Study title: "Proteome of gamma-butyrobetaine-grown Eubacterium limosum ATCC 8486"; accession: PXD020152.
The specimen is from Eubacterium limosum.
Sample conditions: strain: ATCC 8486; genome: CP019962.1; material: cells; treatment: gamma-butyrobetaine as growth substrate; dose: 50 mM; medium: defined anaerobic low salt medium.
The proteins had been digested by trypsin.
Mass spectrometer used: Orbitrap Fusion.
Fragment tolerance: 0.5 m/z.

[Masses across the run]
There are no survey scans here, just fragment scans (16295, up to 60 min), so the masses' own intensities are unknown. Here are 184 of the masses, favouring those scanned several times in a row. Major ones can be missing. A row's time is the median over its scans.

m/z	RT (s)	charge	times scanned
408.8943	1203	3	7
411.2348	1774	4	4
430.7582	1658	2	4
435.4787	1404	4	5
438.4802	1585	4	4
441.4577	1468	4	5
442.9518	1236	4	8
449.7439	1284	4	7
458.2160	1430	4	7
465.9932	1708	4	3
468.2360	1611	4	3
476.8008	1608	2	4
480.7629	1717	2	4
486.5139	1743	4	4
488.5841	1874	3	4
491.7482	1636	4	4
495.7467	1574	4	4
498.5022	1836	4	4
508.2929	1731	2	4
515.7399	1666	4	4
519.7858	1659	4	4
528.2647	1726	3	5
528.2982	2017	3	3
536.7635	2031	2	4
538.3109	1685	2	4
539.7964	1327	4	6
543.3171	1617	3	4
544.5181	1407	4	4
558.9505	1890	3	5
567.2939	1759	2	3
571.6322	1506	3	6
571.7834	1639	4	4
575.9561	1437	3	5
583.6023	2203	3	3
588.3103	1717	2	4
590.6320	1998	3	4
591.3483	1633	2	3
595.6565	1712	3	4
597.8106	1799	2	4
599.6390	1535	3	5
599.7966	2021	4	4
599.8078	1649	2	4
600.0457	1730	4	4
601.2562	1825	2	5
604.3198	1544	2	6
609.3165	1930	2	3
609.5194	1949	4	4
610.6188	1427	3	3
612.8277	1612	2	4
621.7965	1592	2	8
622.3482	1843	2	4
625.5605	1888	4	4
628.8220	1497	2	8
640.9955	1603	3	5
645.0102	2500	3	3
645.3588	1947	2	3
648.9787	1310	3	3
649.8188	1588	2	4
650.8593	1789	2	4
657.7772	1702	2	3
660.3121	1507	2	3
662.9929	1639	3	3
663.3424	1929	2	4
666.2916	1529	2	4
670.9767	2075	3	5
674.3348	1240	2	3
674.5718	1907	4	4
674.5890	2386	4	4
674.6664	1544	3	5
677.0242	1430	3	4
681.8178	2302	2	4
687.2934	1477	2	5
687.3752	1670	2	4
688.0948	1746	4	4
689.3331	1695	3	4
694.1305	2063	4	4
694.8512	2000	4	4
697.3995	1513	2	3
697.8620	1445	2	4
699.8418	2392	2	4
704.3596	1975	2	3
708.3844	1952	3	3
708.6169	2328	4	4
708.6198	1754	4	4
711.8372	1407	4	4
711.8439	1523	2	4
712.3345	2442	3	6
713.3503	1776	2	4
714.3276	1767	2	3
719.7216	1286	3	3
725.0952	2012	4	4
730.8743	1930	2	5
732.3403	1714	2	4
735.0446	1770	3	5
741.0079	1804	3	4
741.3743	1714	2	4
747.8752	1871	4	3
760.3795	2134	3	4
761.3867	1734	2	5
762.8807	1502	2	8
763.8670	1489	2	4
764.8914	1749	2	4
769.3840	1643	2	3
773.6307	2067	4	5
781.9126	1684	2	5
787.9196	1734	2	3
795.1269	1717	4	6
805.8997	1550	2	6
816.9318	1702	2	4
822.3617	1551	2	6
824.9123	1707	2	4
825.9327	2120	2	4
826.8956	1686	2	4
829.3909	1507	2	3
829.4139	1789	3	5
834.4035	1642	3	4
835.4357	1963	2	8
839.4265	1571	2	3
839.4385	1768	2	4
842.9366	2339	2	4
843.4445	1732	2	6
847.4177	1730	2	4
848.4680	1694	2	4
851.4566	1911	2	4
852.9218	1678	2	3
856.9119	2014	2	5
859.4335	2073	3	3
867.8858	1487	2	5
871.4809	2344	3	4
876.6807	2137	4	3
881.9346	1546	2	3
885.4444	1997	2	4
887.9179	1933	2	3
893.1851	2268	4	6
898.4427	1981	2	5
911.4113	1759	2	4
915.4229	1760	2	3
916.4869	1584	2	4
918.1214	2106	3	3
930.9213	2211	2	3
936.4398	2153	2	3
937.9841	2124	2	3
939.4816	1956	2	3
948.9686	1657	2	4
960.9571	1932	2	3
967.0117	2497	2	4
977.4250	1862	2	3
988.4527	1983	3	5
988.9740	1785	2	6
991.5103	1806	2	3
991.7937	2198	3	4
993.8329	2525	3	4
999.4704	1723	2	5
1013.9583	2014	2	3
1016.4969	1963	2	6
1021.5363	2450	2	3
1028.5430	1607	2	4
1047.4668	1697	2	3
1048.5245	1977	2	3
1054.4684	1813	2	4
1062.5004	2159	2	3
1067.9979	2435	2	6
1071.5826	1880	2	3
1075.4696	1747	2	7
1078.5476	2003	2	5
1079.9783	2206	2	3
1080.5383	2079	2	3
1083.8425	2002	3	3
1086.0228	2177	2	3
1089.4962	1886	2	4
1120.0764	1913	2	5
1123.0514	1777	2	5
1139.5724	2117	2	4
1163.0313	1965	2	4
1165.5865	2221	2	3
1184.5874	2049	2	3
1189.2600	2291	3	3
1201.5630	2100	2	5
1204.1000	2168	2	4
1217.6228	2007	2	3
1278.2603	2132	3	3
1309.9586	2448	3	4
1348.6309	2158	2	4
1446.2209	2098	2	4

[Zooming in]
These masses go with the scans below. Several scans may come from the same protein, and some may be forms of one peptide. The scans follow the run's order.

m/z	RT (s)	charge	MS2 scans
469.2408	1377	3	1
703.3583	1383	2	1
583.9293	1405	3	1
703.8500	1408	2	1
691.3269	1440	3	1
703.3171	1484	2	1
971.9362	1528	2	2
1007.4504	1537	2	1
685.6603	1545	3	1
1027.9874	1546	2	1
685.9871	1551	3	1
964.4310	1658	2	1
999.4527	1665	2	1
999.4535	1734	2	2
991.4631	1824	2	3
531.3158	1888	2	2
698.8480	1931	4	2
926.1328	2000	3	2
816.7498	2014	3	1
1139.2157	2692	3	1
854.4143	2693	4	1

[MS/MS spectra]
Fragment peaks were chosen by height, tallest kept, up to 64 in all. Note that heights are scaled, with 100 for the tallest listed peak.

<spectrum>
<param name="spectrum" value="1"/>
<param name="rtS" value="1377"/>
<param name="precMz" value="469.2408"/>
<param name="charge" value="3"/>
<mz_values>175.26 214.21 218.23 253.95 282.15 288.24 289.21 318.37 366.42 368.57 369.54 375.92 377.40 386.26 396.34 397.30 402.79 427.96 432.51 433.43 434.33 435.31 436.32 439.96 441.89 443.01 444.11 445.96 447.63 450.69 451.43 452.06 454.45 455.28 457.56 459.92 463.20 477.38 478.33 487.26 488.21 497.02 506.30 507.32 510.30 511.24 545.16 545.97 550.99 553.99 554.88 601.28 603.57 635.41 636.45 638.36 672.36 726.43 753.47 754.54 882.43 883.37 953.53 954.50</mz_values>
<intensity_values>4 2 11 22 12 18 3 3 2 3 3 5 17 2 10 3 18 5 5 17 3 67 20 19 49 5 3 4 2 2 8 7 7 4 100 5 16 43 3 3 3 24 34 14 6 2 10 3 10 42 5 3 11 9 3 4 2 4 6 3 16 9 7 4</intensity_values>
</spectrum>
Likeliest peptide: EAVNNKDEAFIR (high, 99%)
Ions assigned: 175.26 y1, 218.23 y3^2, 253.95 y4^2, 282.15 b3-H2O, 288.24 y2, 375.92 y6^2, 377.40 b7-H2O^2, 396.34 b4-H2O, 402.79 y10^3, 435.31 y3, 436.32 y3 iso1, 439.96 y7^2, 441.89 b8-H2O^2, 477.38 b9-H2O^2, 497.02 y8^2, 506.30 y4, 507.32 y4 iso1, 510.30 b5-H2O, 550.99 b10-H2O^2, 553.99 y9^2, 603.57 y10^2, 635.41 y5, 636.45 y5 iso1, 882.43 b8-H2O, 883.37 b8-H2O iso1

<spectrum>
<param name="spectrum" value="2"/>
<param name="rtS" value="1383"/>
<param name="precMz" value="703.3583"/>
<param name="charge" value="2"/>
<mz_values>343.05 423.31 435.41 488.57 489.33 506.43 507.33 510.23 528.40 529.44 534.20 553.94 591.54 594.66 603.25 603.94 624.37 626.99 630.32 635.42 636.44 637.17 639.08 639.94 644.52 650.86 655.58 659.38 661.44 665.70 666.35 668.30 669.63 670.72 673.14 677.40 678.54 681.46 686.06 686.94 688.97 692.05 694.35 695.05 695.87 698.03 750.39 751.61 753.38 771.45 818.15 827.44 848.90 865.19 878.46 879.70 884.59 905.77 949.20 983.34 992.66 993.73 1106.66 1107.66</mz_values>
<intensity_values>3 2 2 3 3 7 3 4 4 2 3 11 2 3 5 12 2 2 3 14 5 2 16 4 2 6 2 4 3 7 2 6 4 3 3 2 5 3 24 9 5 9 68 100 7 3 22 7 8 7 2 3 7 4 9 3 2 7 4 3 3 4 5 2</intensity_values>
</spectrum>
The same neutral mass as scan 1, in a different charge state and at about the same time. Recurring here: scan 1's y3, y4, y5 and y9^2.
Likeliest peptide: EAVNNKDEAFIR (high, 99%)
Ions assigned: 435.41 y3, 506.43 y4, 507.33 y4 iso1, 510.23 b5-H2O, 528.40 b5, 553.94 y9^2, 635.42 y5, 636.44 y5 iso1, 639.08 y11^2, 694.35 precursor-H2O^2, 750.39 y6, 753.38 b7-H2O, 771.45 b7, 878.46 y7, 992.66 y8, 1106.66 y9, 1107.66 y9 iso1

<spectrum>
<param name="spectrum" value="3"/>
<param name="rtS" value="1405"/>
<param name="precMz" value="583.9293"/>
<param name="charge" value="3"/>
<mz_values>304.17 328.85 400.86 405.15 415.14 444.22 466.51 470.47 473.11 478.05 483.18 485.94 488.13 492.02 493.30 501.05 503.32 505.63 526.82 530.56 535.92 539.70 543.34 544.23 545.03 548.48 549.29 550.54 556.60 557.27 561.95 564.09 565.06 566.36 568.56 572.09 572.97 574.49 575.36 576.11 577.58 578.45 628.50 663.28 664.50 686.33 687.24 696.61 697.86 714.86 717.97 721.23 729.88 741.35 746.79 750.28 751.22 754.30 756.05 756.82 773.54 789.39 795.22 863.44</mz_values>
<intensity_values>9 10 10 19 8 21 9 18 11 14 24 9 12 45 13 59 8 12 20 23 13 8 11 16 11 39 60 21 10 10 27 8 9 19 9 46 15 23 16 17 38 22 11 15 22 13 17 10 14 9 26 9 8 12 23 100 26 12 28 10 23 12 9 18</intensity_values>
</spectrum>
Likeliest peptide: N[Deamidated]GRPM[Oxidation]INSISDEDER (fairly high, 90%)
Ions assigned: 304.17 y2, 400.86 b7^2, 444.22 b8^2, 492.02 b9-H2O^2, 501.05 b9^2, 539.70 y14-H2O^3, 548.48 y4, 663.28 y5, 686.33 b6, 750.28 y6, 751.22 y6 iso1, 789.39 y13^2, 863.44 y7

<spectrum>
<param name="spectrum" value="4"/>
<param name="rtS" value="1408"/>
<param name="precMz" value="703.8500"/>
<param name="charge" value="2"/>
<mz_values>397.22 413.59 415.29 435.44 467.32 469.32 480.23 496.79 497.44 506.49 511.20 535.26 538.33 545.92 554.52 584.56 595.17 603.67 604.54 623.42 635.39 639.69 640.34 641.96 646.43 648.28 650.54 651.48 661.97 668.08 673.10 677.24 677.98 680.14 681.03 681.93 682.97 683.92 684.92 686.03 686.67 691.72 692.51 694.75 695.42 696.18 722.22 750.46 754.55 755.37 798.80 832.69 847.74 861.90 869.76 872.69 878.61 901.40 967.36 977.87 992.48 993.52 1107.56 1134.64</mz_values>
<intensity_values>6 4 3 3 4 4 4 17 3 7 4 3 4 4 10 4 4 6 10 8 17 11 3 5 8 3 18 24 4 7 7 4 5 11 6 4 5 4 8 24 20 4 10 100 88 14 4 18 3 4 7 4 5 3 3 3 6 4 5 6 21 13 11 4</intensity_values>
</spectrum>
Compared with scan 2, this peptide measures about 0.98 Da heavier. The peaks in common include scan 2's y3, y4, y5, y6, y7 and y8.
Likeliest peptide: EAVN[Deamidated]NKDEAFIR (fairly high, 95%)
Ions assigned: 397.22 b4-H2O, 415.29 b4, 435.44 y3, 496.79 y8^2, 506.49 y4, 511.20 b5-H2O, 554.52 y9^2, 635.39 y5, 639.69 y11^2, 640.34 b6-NH3, 694.75 precursor-H2O^2, 750.46 y6, 755.37 b7-NH3, 878.61 y7, 901.40 b8, 992.48 y8, 993.52 y8 iso1, 1107.56 y9

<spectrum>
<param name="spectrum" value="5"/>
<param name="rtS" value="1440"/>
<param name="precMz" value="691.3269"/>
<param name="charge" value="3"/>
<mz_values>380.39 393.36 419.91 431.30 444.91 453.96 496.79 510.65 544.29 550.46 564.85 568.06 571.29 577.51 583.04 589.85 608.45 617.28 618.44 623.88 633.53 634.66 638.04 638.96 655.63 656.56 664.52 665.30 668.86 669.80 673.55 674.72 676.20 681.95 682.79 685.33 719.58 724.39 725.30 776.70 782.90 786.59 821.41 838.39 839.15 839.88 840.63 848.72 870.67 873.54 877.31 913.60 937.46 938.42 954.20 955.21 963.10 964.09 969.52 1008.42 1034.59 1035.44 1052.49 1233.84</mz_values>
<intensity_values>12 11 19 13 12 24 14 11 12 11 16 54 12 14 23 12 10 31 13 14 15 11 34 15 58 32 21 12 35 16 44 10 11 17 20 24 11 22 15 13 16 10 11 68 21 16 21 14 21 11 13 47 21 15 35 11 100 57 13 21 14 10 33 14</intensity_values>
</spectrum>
Likeliest peptide: KQADAGATYIDVNC[Carbamidomethyl]GNM[Oxidation]VK via the M+1 peak (high, 99%)
Ions assigned: 393.36 y3, 419.91 y7^2, 444.91 b9-H2O^2, 453.96 b9^2, 510.65 b10^2, 568.06 b11^2, 571.29 b6, 608.45 b12-H2O^2, 617.28 b12^2, 685.33 precursor-H2O^3, 724.39 y6, 782.90 b15^2, 821.41 y7-NH3, 838.39 y7, 839.88 b16^2, 913.60 b17^2, 937.46 y8, 938.42 y8 iso1, 954.20 b18-H2O^2, 963.10 b18^2, 1052.49 y9, 1233.84 b12

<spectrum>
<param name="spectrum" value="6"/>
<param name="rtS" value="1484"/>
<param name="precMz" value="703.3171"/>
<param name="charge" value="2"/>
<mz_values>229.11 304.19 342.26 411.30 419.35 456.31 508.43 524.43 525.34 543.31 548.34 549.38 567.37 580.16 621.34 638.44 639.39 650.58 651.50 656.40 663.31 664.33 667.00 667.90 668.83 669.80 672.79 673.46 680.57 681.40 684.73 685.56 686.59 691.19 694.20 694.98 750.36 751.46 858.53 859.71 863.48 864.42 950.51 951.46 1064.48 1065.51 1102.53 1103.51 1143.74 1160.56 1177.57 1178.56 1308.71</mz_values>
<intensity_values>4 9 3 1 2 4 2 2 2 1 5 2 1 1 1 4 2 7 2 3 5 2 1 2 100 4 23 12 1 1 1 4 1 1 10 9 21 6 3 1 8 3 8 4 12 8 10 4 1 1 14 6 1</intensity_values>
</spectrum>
Compared with scan 3, the neutral mass is about 344.15 Da lighter. Recurring here: that scan's y2, y4, y5, y6 and y7. Moved by the same mass: that scan's b6 to 342.26 (b3 here).
Likeliest peptide: PMINSISDEDER (high, 99%)
Ions assigned: 229.11 b2, 304.19 y2, 342.26 b3, 456.31 b4, 543.31 b5, 548.34 y4, 549.38 y4 iso1, 638.44 b6-H2O, 656.40 b6, 663.31 y5, 664.33 y5 iso1, 694.20 precursor-H2O^2, 750.36 y6, 751.46 y6 iso1, 858.53 b8, 859.71 b8 iso1, 863.48 y7, 864.42 y7 iso1, 950.51 y8, 951.46 y8 iso1, 1064.48 y9, 1065.51 y9 iso1, 1102.53 b10, 1103.51 b10 iso1, 1177.57 y10, 1178.56 y10 iso1

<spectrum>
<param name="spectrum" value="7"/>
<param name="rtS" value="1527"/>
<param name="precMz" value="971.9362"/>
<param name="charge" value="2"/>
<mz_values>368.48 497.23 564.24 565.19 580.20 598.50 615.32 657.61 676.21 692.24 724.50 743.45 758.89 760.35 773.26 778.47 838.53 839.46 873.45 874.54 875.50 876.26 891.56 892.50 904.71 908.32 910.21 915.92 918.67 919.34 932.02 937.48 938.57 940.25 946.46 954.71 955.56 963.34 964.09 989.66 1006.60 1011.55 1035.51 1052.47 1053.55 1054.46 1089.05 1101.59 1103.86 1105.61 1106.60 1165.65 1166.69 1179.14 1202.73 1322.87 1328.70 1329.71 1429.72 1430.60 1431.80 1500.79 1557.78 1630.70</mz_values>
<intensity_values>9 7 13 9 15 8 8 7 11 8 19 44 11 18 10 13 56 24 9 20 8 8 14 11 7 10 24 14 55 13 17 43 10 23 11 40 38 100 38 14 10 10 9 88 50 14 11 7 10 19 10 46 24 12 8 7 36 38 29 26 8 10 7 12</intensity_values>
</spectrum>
Likeliest peptide: QADAGATYIDVNC[Carbamidomethyl]GNM[Oxidation]VK (high, 99%)
Ions assigned: 497.23 b6-NH3, 564.24 y5, 615.32 b7, 724.50 y6, 760.35 b8-H2O, 778.47 b8, 838.53 y7, 839.46 y7 iso1, 873.45 b9-H2O, 874.54 b9-NH3, 875.50 b9-NH3 iso1, 891.56 b9, 937.48 y8, 938.57 y8 iso1, 963.34 precursor-H2O^2, 1006.60 b10, 1035.51 y9-NH3, 1052.47 y9, 1053.55 y9 iso1, 1105.61 b11, 1106.60 b11 iso1, 1165.65 y10, 1166.69 y10 iso1, 1202.73 b12-NH3, 1328.70 y11, 1329.71 y11 iso1, 1429.72 y12, 1430.60 y12 iso1, 1500.79 y13, 1557.78 y14

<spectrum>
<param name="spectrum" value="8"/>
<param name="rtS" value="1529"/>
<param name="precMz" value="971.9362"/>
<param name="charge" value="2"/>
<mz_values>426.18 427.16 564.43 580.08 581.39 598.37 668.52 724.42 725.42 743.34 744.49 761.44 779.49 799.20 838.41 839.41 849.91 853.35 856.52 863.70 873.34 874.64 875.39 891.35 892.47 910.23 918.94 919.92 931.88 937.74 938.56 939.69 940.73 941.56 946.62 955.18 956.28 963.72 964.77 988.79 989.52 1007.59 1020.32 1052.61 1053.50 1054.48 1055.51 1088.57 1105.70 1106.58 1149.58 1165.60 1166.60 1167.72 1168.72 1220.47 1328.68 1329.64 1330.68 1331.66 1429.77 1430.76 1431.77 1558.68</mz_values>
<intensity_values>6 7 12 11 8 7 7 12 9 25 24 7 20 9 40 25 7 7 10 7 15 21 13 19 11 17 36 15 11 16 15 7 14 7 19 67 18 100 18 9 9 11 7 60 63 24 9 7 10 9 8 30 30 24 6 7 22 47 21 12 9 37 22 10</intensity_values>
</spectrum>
The same precursor as scan 7 and at about the same time. Recurring here: scan 7's b11, y5, y6, y7, y9, y10, y11 and y12.
Likeliest peptide: QADAGATYIDVNC[Carbamidomethyl]GNM[Oxidation]VK (high, 99%)
Ions assigned: 426.18 b5-NH3, 564.43 y5, 598.37 b7-NH3, 724.42 y6, 761.44 b8-NH3, 779.49 y14^2, 838.41 y7, 839.41 y7 iso1, 891.35 b9, 892.47 b9 iso1, 989.52 b10-NH3, 1052.61 y9, 1088.57 b11-NH3, 1105.70 b11, 1165.60 y10, 1328.68 y11, 1429.77 y12

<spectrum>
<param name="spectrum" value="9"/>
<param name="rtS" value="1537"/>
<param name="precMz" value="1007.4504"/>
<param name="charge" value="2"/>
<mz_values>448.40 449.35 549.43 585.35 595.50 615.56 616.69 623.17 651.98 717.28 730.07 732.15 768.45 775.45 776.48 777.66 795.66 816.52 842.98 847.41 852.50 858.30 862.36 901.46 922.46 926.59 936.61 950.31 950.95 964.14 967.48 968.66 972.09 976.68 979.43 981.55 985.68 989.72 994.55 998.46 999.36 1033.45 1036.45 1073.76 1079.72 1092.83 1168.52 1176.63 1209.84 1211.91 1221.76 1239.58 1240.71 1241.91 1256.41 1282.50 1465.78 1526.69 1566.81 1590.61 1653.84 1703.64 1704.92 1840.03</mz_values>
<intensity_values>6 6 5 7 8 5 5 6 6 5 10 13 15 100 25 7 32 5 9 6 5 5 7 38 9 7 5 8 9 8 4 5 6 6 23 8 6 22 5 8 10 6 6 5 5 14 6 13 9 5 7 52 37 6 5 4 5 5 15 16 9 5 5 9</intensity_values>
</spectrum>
Likeliest peptide: IVVLC[Carbamidomethyl]M[Oxidation]DSTGM[Oxidation]PETSADR (high, 99%)
Ions assigned: 448.40 y4, 549.43 y5, 585.35 b5, 775.45 y7, 776.48 y7 iso1, 795.66 y14^2, 842.98 y15-H2O^2, 847.41 b7, 901.46 y16^2, 922.46 y8, 950.95 y17^2, 979.43 y9, 998.46 precursor-H2O^2, 999.36 precursor-NH3^2, 1239.58 b11, 1240.71 b11 iso1, 1282.50 y12, 1465.78 b13, 1566.81 b14, 1653.84 b15, 1840.03 b17

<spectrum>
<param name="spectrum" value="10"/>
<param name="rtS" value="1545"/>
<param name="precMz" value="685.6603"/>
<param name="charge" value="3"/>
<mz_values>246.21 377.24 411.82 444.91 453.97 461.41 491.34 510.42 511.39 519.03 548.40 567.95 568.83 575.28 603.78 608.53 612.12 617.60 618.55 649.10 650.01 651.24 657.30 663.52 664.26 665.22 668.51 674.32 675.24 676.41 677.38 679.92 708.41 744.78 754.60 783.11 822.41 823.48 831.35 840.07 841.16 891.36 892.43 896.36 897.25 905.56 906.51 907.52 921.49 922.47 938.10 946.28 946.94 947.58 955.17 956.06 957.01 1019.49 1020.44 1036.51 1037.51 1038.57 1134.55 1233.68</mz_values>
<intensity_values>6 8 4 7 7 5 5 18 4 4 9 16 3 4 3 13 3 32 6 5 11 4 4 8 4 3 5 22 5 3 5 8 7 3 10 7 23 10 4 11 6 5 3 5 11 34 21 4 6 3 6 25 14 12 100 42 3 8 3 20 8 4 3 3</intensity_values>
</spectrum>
Likeliest peptide: KQADAGATYIDVNC[Carbamidomethyl]GNMVK (high, 99%)
Ions assigned: 246.21 y2, 377.24 y3, 411.82 y7^2, 453.97 b9^2, 461.41 y8^2, 491.34 y4, 510.42 b10^2, 519.03 y9^2, 548.40 y5, 567.95 b11^2, 575.28 y10^2, 608.53 b12-H2O^2, 617.60 b12^2, 674.32 b13^2, 708.41 y6, 754.60 b14^2, 783.11 b15^2, 822.41 y7, 823.48 y7 iso1, 840.07 b16^2, 905.56 b17^2, 921.49 y8, 922.47 y8 iso1, 946.28 b18-H2O^2 or b18-NH3^2, 955.17 b18^2, 1036.51 y9, 1037.51 y9 iso1, 1134.55 b11, 1233.68 b12

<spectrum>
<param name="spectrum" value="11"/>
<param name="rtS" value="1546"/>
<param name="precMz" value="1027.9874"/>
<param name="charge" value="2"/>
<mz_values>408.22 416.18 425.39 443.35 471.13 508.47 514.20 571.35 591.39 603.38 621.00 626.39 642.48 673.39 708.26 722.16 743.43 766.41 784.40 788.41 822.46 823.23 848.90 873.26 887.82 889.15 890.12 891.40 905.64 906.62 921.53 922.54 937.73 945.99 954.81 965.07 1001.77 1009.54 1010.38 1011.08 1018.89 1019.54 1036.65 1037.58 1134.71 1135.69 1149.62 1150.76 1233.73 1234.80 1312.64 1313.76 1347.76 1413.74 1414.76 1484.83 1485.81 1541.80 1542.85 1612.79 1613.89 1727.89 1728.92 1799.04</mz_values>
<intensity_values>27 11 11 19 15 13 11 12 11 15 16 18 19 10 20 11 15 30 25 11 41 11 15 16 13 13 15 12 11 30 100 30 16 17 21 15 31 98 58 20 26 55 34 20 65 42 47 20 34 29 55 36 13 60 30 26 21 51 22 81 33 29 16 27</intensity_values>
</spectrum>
Same neutral mass as scan 10, in a different charge state and at about the same time. Recurring here: scan 10's b11, b12, b17^2, y7, y8 and y9.
Likeliest peptide: KQADAGATYIDVNC[Carbamidomethyl]GNMVK (high, 99%)
Ions assigned: 425.39 b4-H2O, 443.35 b4, 571.35 b6, 642.48 b7, 743.43 b8, 822.46 y7, 905.64 b17^2, 906.62 b9, 921.53 y8, 922.54 y8 iso1, 1018.89 precursor-H2O^2, 1036.65 y9, 1037.58 y9 iso1, 1134.71 b11, 1135.69 b11 iso1, 1149.62 y10, 1150.76 y10 iso1, 1233.73 b12, 1234.80 b12 iso1, 1312.64 y11, 1313.76 y11 iso1, 1347.76 b13, 1413.74 y12, 1414.76 y12 iso1, 1484.83 y13, 1485.81 y13 iso1, 1541.80 y14, 1542.85 y14 iso1, 1612.79 y15, 1613.89 y15 iso1, 1727.89 y16, 1728.92 y16 iso1, 1799.04 y17

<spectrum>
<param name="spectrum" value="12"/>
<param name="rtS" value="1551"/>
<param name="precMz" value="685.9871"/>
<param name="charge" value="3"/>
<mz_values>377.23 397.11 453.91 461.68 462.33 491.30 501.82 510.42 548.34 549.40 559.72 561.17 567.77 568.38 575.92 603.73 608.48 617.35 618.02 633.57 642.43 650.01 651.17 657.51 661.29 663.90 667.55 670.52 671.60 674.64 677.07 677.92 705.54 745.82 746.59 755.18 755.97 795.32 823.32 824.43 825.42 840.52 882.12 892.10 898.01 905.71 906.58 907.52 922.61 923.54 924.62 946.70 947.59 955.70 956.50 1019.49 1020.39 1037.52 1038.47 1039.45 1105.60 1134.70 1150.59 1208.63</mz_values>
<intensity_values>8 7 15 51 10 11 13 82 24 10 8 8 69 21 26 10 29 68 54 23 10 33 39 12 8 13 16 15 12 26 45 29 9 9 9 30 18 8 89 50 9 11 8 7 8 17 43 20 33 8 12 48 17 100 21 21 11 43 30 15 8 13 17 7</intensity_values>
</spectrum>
Compared with scan 10, the neutral mass is about 0.98 Da heavier. Recurring here: that scan's b11, b11^2, b12^2, b16^2, y3, y4, y5 and y8^2.
Likeliest peptide: KQADAGATYIDVN[Deamidated]C[Carbamidomethyl]GNMVK (fairly high, 95%)
Ions assigned: 377.23 y3, 453.91 b9^2, 461.68 y8^2, 491.30 y4, 510.42 b10^2, 548.34 y5, 549.40 y5 iso1, 567.77 b11^2, 575.92 y10^2, 608.48 b12-H2O^2, 617.35 b12^2, 642.43 b7, 657.51 y11^2, 755.18 b14^2, 823.32 y7, 824.43 y7 iso1, 840.52 b16^2, 922.61 y8, 923.54 y8 iso1, 946.70 b18-H2O^2, 955.70 b18^2, 1019.49 b10, 1020.39 b10 iso1, 1037.52 y9, 1038.47 y9 iso1, 1134.70 b11, 1150.59 y10

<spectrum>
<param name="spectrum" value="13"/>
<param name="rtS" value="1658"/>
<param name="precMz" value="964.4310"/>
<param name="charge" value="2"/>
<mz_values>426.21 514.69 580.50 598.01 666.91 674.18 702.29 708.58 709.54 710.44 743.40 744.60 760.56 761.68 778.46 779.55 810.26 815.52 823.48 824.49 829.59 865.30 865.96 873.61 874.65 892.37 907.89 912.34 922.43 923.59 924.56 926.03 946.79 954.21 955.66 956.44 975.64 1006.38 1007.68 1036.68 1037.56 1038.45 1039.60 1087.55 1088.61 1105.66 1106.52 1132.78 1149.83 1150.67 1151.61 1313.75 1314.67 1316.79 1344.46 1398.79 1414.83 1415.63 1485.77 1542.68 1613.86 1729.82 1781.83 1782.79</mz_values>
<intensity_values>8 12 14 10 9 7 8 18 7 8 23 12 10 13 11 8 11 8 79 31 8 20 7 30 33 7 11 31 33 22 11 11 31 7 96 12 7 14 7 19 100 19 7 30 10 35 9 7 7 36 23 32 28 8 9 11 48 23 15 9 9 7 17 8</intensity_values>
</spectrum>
Relative to scan 12, the neutral mass is about 128.09 Da lighter. Shared peaks include that scan's y7, y8, y9 and y10.
Likeliest peptide: QADAGATYIDVNC[Carbamidomethyl]GN[Deamidated]MVK (low, 55%); or QADAGATYIDVN[Deamidated]C[Carbamidomethyl]GNMVK (low, 40%)
Ions assigned (best match): 426.21 b5-NH3, 743.40 y13^2, 760.56 b8-H2O, 778.46 b8, 823.48 y7, 824.49 y7 iso1, 865.30 y16^2, 873.61 b9-H2O, 922.43 y8, 923.59 y8 iso1, 955.66 precursor-H2O^2, 1037.56 y9, 1038.45 y9 iso1, 1087.55 b11-H2O, 1105.66 b11, 1106.52 b11 iso1, 1132.78 y10-H2O, 1150.67 y10, 1151.61 y10 iso1, 1313.75 y11, 1314.67 y11 iso1, 1414.83 y12, 1485.77 y13, 1542.68 y14, 1613.86 y15, 1781.83 b17

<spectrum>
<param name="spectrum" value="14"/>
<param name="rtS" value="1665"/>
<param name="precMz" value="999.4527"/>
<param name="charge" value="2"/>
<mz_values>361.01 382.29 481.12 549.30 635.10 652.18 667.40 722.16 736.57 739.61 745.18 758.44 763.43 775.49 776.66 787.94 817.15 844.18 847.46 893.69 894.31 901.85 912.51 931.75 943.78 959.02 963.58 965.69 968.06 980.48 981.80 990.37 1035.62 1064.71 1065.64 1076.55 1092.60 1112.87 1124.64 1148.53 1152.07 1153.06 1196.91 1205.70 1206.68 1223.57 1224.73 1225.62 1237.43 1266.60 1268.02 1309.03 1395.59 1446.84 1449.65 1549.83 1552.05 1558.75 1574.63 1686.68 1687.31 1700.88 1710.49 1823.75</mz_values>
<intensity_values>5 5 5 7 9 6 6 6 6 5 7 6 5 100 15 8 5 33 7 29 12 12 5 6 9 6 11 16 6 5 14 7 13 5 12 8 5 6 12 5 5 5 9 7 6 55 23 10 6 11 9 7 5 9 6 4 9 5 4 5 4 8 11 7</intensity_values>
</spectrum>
Compared with scan 9, this peptide measures about 16.00 Da lighter. Shared peaks include that scan's b7, y5 and y7. Shifted by that mass: scan 9's b11 to 1223.57, b13 to 1449.65, b17 to 1823.75, y9 to 963.58, y12 to 1266.60.
Likeliest peptide: IVVLC[Carbamidomethyl]M[Oxidation]DSTGMPETSADR (high, 99%)
Ions assigned: 549.30 y5, 758.44 y7-NH3, 775.49 y7, 776.66 y7 iso1, 844.18 y15^2, 847.46 b7, 893.69 y16^2, 963.58 y9, 1035.62 b9, 1092.60 b10, 1205.70 b11-H2O, 1223.57 b11, 1224.73 b11 iso1, 1266.60 y12, 1395.59 y13-H2O, 1449.65 b13, 1686.68 y15, 1823.75 b17

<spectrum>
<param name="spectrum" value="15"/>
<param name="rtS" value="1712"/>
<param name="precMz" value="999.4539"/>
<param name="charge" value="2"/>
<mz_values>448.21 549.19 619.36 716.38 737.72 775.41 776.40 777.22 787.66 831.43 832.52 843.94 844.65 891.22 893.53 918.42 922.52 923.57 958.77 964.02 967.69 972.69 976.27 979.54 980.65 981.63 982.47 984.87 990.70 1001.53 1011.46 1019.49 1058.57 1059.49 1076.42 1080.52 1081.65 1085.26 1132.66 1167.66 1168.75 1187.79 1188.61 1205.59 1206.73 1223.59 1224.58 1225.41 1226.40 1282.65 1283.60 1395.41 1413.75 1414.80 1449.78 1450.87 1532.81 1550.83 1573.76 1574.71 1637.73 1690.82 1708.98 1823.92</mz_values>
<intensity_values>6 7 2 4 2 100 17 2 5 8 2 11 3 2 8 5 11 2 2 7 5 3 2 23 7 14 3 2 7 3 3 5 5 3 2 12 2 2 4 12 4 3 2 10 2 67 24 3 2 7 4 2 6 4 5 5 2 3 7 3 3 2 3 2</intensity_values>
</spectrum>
The same precursor as scan 14. A modification may sit on another residue here, which would move the fragments between the two sites. Recurring here: that scan's b11, b13, b17, y5, y7, y15^2 and y16^2.
Likeliest peptide: IVVLC[Carbamidomethyl]MDSTGM[Oxidation]PETSADR (high, 99%)
Ions assigned: 448.21 y4, 549.19 y5, 716.38 b6, 775.41 y7, 776.40 y7 iso1, 831.43 b7, 832.52 b7 iso1, 843.94 y15^2, 893.53 y16^2, 918.42 b8, 922.52 y8, 923.57 y8 iso1, 979.54 y9, 980.65 y9 iso1, 990.70 precursor-H2O^2, 1001.53 b9-H2O, 1019.49 b9, 1058.57 b10-H2O, 1059.49 b10-H2O iso1, 1076.42 b10, 1080.52 y10, 1081.65 y10 iso1, 1167.66 y11, 1168.75 y11 iso1, 1205.59 b11-H2O, 1206.73 b11-H2O iso1, 1223.59 b11, 1224.58 b11 iso1, 1282.65 y12, 1283.60 y12 iso1, 1413.75 y13, 1414.80 y13 iso1, 1449.78 b13, 1450.87 b13 iso1, 1532.81 b14-H2O, 1550.83 b14, 1573.76 y14, 1574.71 y14 iso1, 1637.73 b15, 1690.82 b16-H2O, 1708.98 b16, 1823.92 b17

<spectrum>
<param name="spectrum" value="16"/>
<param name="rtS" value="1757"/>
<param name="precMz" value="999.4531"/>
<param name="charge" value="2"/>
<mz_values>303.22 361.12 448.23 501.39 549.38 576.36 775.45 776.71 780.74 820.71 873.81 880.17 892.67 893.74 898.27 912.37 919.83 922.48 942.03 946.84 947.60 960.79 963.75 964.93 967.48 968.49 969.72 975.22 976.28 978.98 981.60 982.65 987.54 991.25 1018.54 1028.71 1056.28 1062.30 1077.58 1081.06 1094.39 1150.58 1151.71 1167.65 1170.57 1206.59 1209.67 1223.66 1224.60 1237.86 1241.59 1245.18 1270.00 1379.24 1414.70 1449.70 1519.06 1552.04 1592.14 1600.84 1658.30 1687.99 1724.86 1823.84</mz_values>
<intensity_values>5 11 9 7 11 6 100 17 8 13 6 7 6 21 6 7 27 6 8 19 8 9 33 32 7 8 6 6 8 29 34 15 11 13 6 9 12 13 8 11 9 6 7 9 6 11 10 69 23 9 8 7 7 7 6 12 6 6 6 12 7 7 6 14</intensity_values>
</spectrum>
Same precursor as scan 14, but 2 min later. A modification may sit on another residue here, which would move the fragments between the two sites. Shared peaks include scan 14's b11, b13, b17, y5, y7 and y16^2.
Likeliest peptide: IVVLC[Carbamidomethyl]MDSTGM[Oxidation]PETSADR (medium, 70%); or IVVLC[Carbamidomethyl]M[Oxidation]DSTGMPETSADR (very low, 30%)
Ions assigned (best match): 361.12 y3, 448.23 y4, 549.38 y5, 775.45 y7, 893.74 y16^2, 922.48 y8, 1150.58 y11-NH3, 1167.65 y11, 1223.66 b11, 1224.60 b11 iso1, 1449.70 b13, 1823.84 b17

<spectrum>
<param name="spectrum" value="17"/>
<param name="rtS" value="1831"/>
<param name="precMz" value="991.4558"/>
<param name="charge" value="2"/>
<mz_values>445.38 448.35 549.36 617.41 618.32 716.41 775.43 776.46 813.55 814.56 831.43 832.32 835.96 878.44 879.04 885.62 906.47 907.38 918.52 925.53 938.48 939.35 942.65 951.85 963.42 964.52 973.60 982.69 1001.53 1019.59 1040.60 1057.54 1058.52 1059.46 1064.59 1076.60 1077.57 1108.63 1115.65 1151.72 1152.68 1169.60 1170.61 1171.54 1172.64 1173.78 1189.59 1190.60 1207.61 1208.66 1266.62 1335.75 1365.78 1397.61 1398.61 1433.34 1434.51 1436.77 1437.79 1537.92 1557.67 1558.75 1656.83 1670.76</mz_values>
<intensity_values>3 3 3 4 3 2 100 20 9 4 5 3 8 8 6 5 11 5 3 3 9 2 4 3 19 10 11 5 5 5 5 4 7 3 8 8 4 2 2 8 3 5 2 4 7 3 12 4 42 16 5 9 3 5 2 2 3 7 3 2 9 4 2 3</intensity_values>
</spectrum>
Against scan 14, the neutral mass is about 15.99 Da lighter. Shared peaks include scan 14's y5, y7, y9 and y12. Shifted by that mass: scan 14's b7 to 831.43, b9 to 1019.59, b10 to 1076.60, b11 to 1207.61, y15 to 1670.76.
Likeliest peptide: IVVLC[Carbamidomethyl]MDSTGMPETSADR (high, 99%)
Ions assigned: 448.35 y4, 549.36 y5, 716.41 b6, 775.43 y7, 776.46 y7 iso1, 813.55 b7-H2O, 814.56 b7-H2O iso1, 831.43 b7, 832.32 b7 iso1, 835.96 y15^2, 885.62 y16^2, 906.47 y8, 907.38 y8 iso1, 918.52 b8, 963.42 y9, 964.52 y9 iso1, 982.69 precursor-H2O^2, 1001.53 b9-H2O, 1019.59 b9, 1058.52 b10-H2O, 1059.46 b10-H2O iso1, 1064.59 y10, 1076.60 b10, 1077.57 b10 iso1, 1189.59 b11-H2O, 1190.60 b11-H2O iso1, 1207.61 b11, 1208.66 b11 iso1, 1266.62 y12, 1397.61 y13, 1398.61 y13 iso1, 1557.67 y14, 1558.75 y14 iso1, 1670.76 y15

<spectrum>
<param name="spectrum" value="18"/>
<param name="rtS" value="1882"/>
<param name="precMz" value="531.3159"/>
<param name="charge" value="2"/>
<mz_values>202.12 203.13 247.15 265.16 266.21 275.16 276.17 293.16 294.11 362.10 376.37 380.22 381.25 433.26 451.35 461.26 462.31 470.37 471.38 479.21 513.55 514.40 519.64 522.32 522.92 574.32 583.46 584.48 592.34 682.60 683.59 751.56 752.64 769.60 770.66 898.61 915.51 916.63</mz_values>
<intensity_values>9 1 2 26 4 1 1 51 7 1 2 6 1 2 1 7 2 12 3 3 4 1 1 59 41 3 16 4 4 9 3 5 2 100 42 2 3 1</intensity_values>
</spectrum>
Likeliest peptide: YESVLPLIK (high, 99%)
Ions assigned: 265.16 a2, 275.16 b2-H2O, 293.16 b2, 380.22 b3, 381.25 b3 iso1, 461.26 b4-H2O, 462.31 b4-H2O iso1, 470.37 y4, 471.38 y4 iso1, 479.21 b4, 522.32 precursor-H2O^2, 574.32 b5-H2O, 583.46 y5, 584.48 y5 iso1, 592.34 b5, 682.60 y6, 683.59 y6 iso1, 751.56 y7-H2O, 752.64 y7-H2O iso1, 769.60 y7, 770.66 y7 iso1, 898.61 y8, 915.51 b8, 916.63 b8 iso1

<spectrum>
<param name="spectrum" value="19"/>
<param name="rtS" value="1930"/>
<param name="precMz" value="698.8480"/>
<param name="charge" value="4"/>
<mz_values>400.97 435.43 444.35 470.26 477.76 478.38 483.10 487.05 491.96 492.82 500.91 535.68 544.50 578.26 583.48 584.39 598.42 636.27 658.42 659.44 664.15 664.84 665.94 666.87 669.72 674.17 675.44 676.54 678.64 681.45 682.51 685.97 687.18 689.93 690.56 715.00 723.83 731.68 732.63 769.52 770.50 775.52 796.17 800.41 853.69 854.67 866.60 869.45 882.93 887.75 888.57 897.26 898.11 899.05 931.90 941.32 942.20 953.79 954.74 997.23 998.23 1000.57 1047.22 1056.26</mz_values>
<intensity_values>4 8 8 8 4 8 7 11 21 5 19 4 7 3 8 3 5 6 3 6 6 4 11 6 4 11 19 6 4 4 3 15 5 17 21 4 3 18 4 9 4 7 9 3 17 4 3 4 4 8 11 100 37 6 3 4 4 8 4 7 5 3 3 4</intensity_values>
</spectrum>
Compared with scan 18, this peptide measures about 1730.75 Da heavier. The peaks in common include scan 18's y4, y5 and y7.
Likeliest peptide: N[Deamidated]GRPM[Oxidation]INSISDEDERYESVLPLIK (medium, 80%); or NGRPM[Oxidation]IN[Deamidated]SISDEDERYESVLPLIK (very low, 10%)
Ions assigned (best match): 470.26 y4, 500.91 b9^2, 583.48 y5, 584.39 y5 iso1, 674.17 y11^2, 675.44 b17^3, 723.83 b13^2, 731.68 y12^2, 769.52 y7, 770.50 y7 iso1, 796.17 y13^2, 800.41 b7, 853.69 y14^2, 897.26 y15^2, 953.79 y16^2, 1000.57 b9

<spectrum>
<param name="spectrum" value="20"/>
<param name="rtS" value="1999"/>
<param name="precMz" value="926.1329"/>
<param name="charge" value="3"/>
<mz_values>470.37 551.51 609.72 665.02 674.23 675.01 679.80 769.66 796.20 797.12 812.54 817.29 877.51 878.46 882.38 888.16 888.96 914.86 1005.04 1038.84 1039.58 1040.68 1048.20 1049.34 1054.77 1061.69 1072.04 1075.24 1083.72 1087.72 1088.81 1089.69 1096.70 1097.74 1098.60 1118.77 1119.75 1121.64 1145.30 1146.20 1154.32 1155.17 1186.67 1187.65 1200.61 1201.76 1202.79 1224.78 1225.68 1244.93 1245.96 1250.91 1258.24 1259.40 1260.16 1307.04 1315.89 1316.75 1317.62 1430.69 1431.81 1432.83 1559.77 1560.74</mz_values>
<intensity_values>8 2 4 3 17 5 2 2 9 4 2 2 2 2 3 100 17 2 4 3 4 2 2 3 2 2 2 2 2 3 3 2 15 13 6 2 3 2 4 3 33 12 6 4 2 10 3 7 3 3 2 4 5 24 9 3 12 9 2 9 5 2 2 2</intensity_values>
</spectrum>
Likeliest peptide: N[Deamidated]GRPMINSISDEDERYESVLPLIK (medium, 75%); or NGRPMIN[Deamidated]SISDEDERYESVLPLIK (very low, 15%)
Ions assigned (best match): 470.37 y4, 674.23 y11^2, 796.20 y13^2, 888.16 y23^3 or y15-H2O^2, 1048.20 b18^2, 1061.69 y9, 1154.32 b20^2, 1186.67 b11, 1187.65 b11 iso1, 1224.78 y21^2, 1259.40 b22^2, 1315.89 b23^2, 1430.69 b13, 1431.81 b13 iso1, 1559.77 b14, 1560.74 b14 iso1

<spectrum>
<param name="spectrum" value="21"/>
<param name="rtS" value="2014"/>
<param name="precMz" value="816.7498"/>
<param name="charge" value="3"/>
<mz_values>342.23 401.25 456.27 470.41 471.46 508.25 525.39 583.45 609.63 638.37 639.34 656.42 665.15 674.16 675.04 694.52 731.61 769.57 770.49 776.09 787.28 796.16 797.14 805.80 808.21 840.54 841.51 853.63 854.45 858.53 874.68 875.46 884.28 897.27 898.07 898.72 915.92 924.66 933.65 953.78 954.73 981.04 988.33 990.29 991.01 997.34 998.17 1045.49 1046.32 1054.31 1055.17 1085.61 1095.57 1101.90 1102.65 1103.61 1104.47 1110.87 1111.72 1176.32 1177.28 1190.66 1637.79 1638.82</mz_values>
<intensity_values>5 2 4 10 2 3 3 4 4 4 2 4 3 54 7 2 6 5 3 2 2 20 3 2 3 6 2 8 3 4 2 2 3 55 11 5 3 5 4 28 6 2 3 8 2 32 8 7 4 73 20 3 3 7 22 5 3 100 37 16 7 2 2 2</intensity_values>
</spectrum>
Relative to scan 6, the neutral mass is about 1042.61 Da heavier. Shared peaks include scan 6's b3, b4, b6, b8 and b10.
Likeliest peptide: PMINSISDEDERYESVLPLIK (high, 99%)
Ions assigned: 342.23 b3, 456.27 b4, 470.41 y4, 471.46 y4 iso1, 583.45 y5, 609.63 y10^2, 638.37 b6-H2O, 639.34 b6-H2O iso1, 656.42 b6, 674.16 y11^2, 731.61 y12^2, 769.57 y7, 770.49 y7 iso1, 776.09 b13^2, 796.16 y13^2, 853.63 y14^2, 858.53 b8, 884.28 b15^2, 897.27 y15^2, 898.72 y8, 933.65 b16^2, 953.78 y16^2, 981.04 b17-H2O^2, 990.29 b17^2, 997.34 y17^2, 1054.31 y18^2, 1102.65 b10, 1103.61 b10 iso1, 1110.87 y19^2, 1176.32 y20^2

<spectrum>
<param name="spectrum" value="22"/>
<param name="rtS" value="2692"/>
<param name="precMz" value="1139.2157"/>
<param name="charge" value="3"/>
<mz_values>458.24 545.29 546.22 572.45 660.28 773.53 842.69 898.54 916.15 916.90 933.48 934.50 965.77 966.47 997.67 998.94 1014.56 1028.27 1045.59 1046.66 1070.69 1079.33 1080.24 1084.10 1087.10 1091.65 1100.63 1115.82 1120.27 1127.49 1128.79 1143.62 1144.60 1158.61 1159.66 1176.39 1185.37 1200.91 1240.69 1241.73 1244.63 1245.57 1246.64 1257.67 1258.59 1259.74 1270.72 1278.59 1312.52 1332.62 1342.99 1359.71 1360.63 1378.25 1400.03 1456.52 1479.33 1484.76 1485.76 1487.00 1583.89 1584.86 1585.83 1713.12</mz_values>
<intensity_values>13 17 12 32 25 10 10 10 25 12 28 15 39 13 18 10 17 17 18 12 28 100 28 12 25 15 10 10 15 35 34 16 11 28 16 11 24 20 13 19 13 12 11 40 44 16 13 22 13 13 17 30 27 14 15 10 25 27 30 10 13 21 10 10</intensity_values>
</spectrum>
Likeliest peptide: NELEIMEWLVNIVQDEVDTPLC[Carbamidomethyl]IDSPN[Deamidated]AR via the M+2 peak (very low, 25%)
Ions assigned: 458.24 y4, 545.29 y5, 572.45 y10^2, 660.28 y6, 773.53 y7, 916.15 y16^2, 933.48 y8, 934.50 y8 iso1, 965.77 y17^2, 1028.27 b17^2, 1045.59 b8, 1079.33 y19^2, 1128.79 y20^2, 1143.62 y10, 1144.60 y10 iso1, 1158.61 b9, 1159.66 b9 iso1, 1185.37 y21^2, 1244.63 y11, 1245.57 y11 iso1, 1257.67 b10, 1342.99 y23^2, 1359.71 y12, 1360.63 y12 iso1, 1484.76 b12, 1485.76 b12 iso1, 1583.89 b13, 1584.86 b27^2

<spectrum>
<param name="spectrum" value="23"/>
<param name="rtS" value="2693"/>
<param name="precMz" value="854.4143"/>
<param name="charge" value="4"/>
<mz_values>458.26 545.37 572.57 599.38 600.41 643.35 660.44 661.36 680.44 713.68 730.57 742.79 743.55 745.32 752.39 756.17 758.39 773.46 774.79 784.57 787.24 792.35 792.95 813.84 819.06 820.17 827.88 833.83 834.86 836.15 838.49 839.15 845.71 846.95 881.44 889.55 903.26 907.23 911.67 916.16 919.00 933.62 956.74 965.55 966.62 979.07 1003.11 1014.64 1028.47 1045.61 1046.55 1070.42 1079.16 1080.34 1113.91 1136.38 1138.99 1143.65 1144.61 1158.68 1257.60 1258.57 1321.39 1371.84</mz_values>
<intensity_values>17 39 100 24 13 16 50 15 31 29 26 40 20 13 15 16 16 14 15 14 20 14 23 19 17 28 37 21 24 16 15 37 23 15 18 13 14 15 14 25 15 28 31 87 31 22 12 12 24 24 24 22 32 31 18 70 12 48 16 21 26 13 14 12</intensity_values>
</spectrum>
Likeliest peptide: NELEIMEWLVNIVQDEVDTPLC[Carbamidomethyl]IDSPDAR via the M+1 peak (medium, 65%); or NELEIMEWLVNIVQDEVDTPLC[Carbamidomethyl]IDSPN[Deamidated]AR via the M+1 peak (very low, 25%)
Ions assigned (best match): 458.26 y4, 545.37 y5, 572.57 y10^2, 599.38 b5, 643.35 y6-NH3, 660.44 y6, 661.36 y6 iso1, 680.44 y12^2, 730.57 b6, 773.46 y7, 916.16 y16^2, 933.62 y8, 965.55 y17^2, 1045.61 b8, 1046.55 y9, 1079.16 y19^2, 1136.38 b19^2, 1143.65 y10, 1144.61 y10 iso1, 1158.68 b9, 1257.60 b10, 1258.57 b10 iso1, 1321.39 b22^2, 1371.84 b11

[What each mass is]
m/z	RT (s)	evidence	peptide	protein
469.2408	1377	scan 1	EAVNNKDEAFIR	Methyltransferase-II (A0A191T864)
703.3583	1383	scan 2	EAVNNKDEAFIR	Methyltransferase-II (A0A191T864)
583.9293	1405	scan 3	N[Deamidated]GRPM[Oxidation]INSISDEDER	Methyltransferase-II (A0A191T864)
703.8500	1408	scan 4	EAVN[Deamidated]NKDEAFIR	Methyltransferase-II (A0A191T864)
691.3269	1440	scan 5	KQADAGATYIDVNC[Carbamidomethyl]GNM[Oxidation]VK via the M+1 peak	Methyltransferase-II (A0A191T864)
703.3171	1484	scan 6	PMINSISDEDER	Methyltransferase-II (A0A191T864)
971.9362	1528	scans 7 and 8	QADAGATYIDVNC[Carbamidomethyl]GNM[Oxidation]VK	Methyltransferase-II (A0A191T864)
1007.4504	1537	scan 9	IVVLC[Carbamidomethyl]M[Oxidation]DSTGM[Oxidation]PETSADR	Methyltransferase-II (A0A191T864)
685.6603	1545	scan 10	KQADAGATYIDVNC[Carbamidomethyl]GNMVK	Methyltransferase-II (A0A191T864)
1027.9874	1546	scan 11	KQADAGATYIDVNC[Carbamidomethyl]GNMVK	Methyltransferase-II (A0A191T864)
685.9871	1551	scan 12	KQADAGATYIDVN[Deamidated]C[Carbamidomethyl]GNMVK	Methyltransferase-II (A0A191T864)
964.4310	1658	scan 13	QADAGATYIDVNC[Carbamidomethyl]GN[Deamidated]MVK (site uncertain)	Methyltransferase-II (A0A191T864)
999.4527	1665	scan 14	IVVLC[Carbamidomethyl]M[Oxidation]DSTGMPETSADR	Methyltransferase-II (A0A191T864)
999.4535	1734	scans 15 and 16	IVVLC[Carbamidomethyl]MDSTGM[Oxidation]PETSADR	Methyltransferase-II (A0A191T864)
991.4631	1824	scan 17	IVVLC[Carbamidomethyl]MDSTGMPETSADR	Methyltransferase-II (A0A191T864)
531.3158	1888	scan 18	YESVLPLIK	Methyltransferase-II (A0A191T864)
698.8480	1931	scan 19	N[Deamidated]GRPM[Oxidation]INSISDEDERYESVLPLIK (site uncertain)	Methyltransferase-II (A0A191T864)
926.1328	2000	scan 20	N[Deamidated]GRPMINSISDEDERYESVLPLIK (site uncertain)	Methyltransferase-II (A0A191T864)
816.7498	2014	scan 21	PMINSISDEDERYESVLPLIK	Methyltransferase-II (A0A191T864)
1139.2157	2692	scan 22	NELEIMEWLVNIVQDEVDTPLC[Carbamidomethyl]IDSPN[Deamidated]AR via the M+2 peak (only a guess)	Methyltransferase-II (A0A191T864), if the peptide is right
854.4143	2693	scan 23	NELEIMEWLVNIVQDEVDTPLC[Carbamidomethyl]IDSPDAR via the M+1 peak (uncertain)	-

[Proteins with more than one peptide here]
- Scans 1, 2, 3, 4, 5, 6, 7, 8, 9, 10, 11, 12, 13, 14, 15, 16, 17, 18, 19, 20 and 21: 9 peptides of Methyltransferase-II (A0A191T864). These scans cover residues 18-29, 34-52, 92-115 and 121-138 of its 271 residues. Scan 22 may belong here too.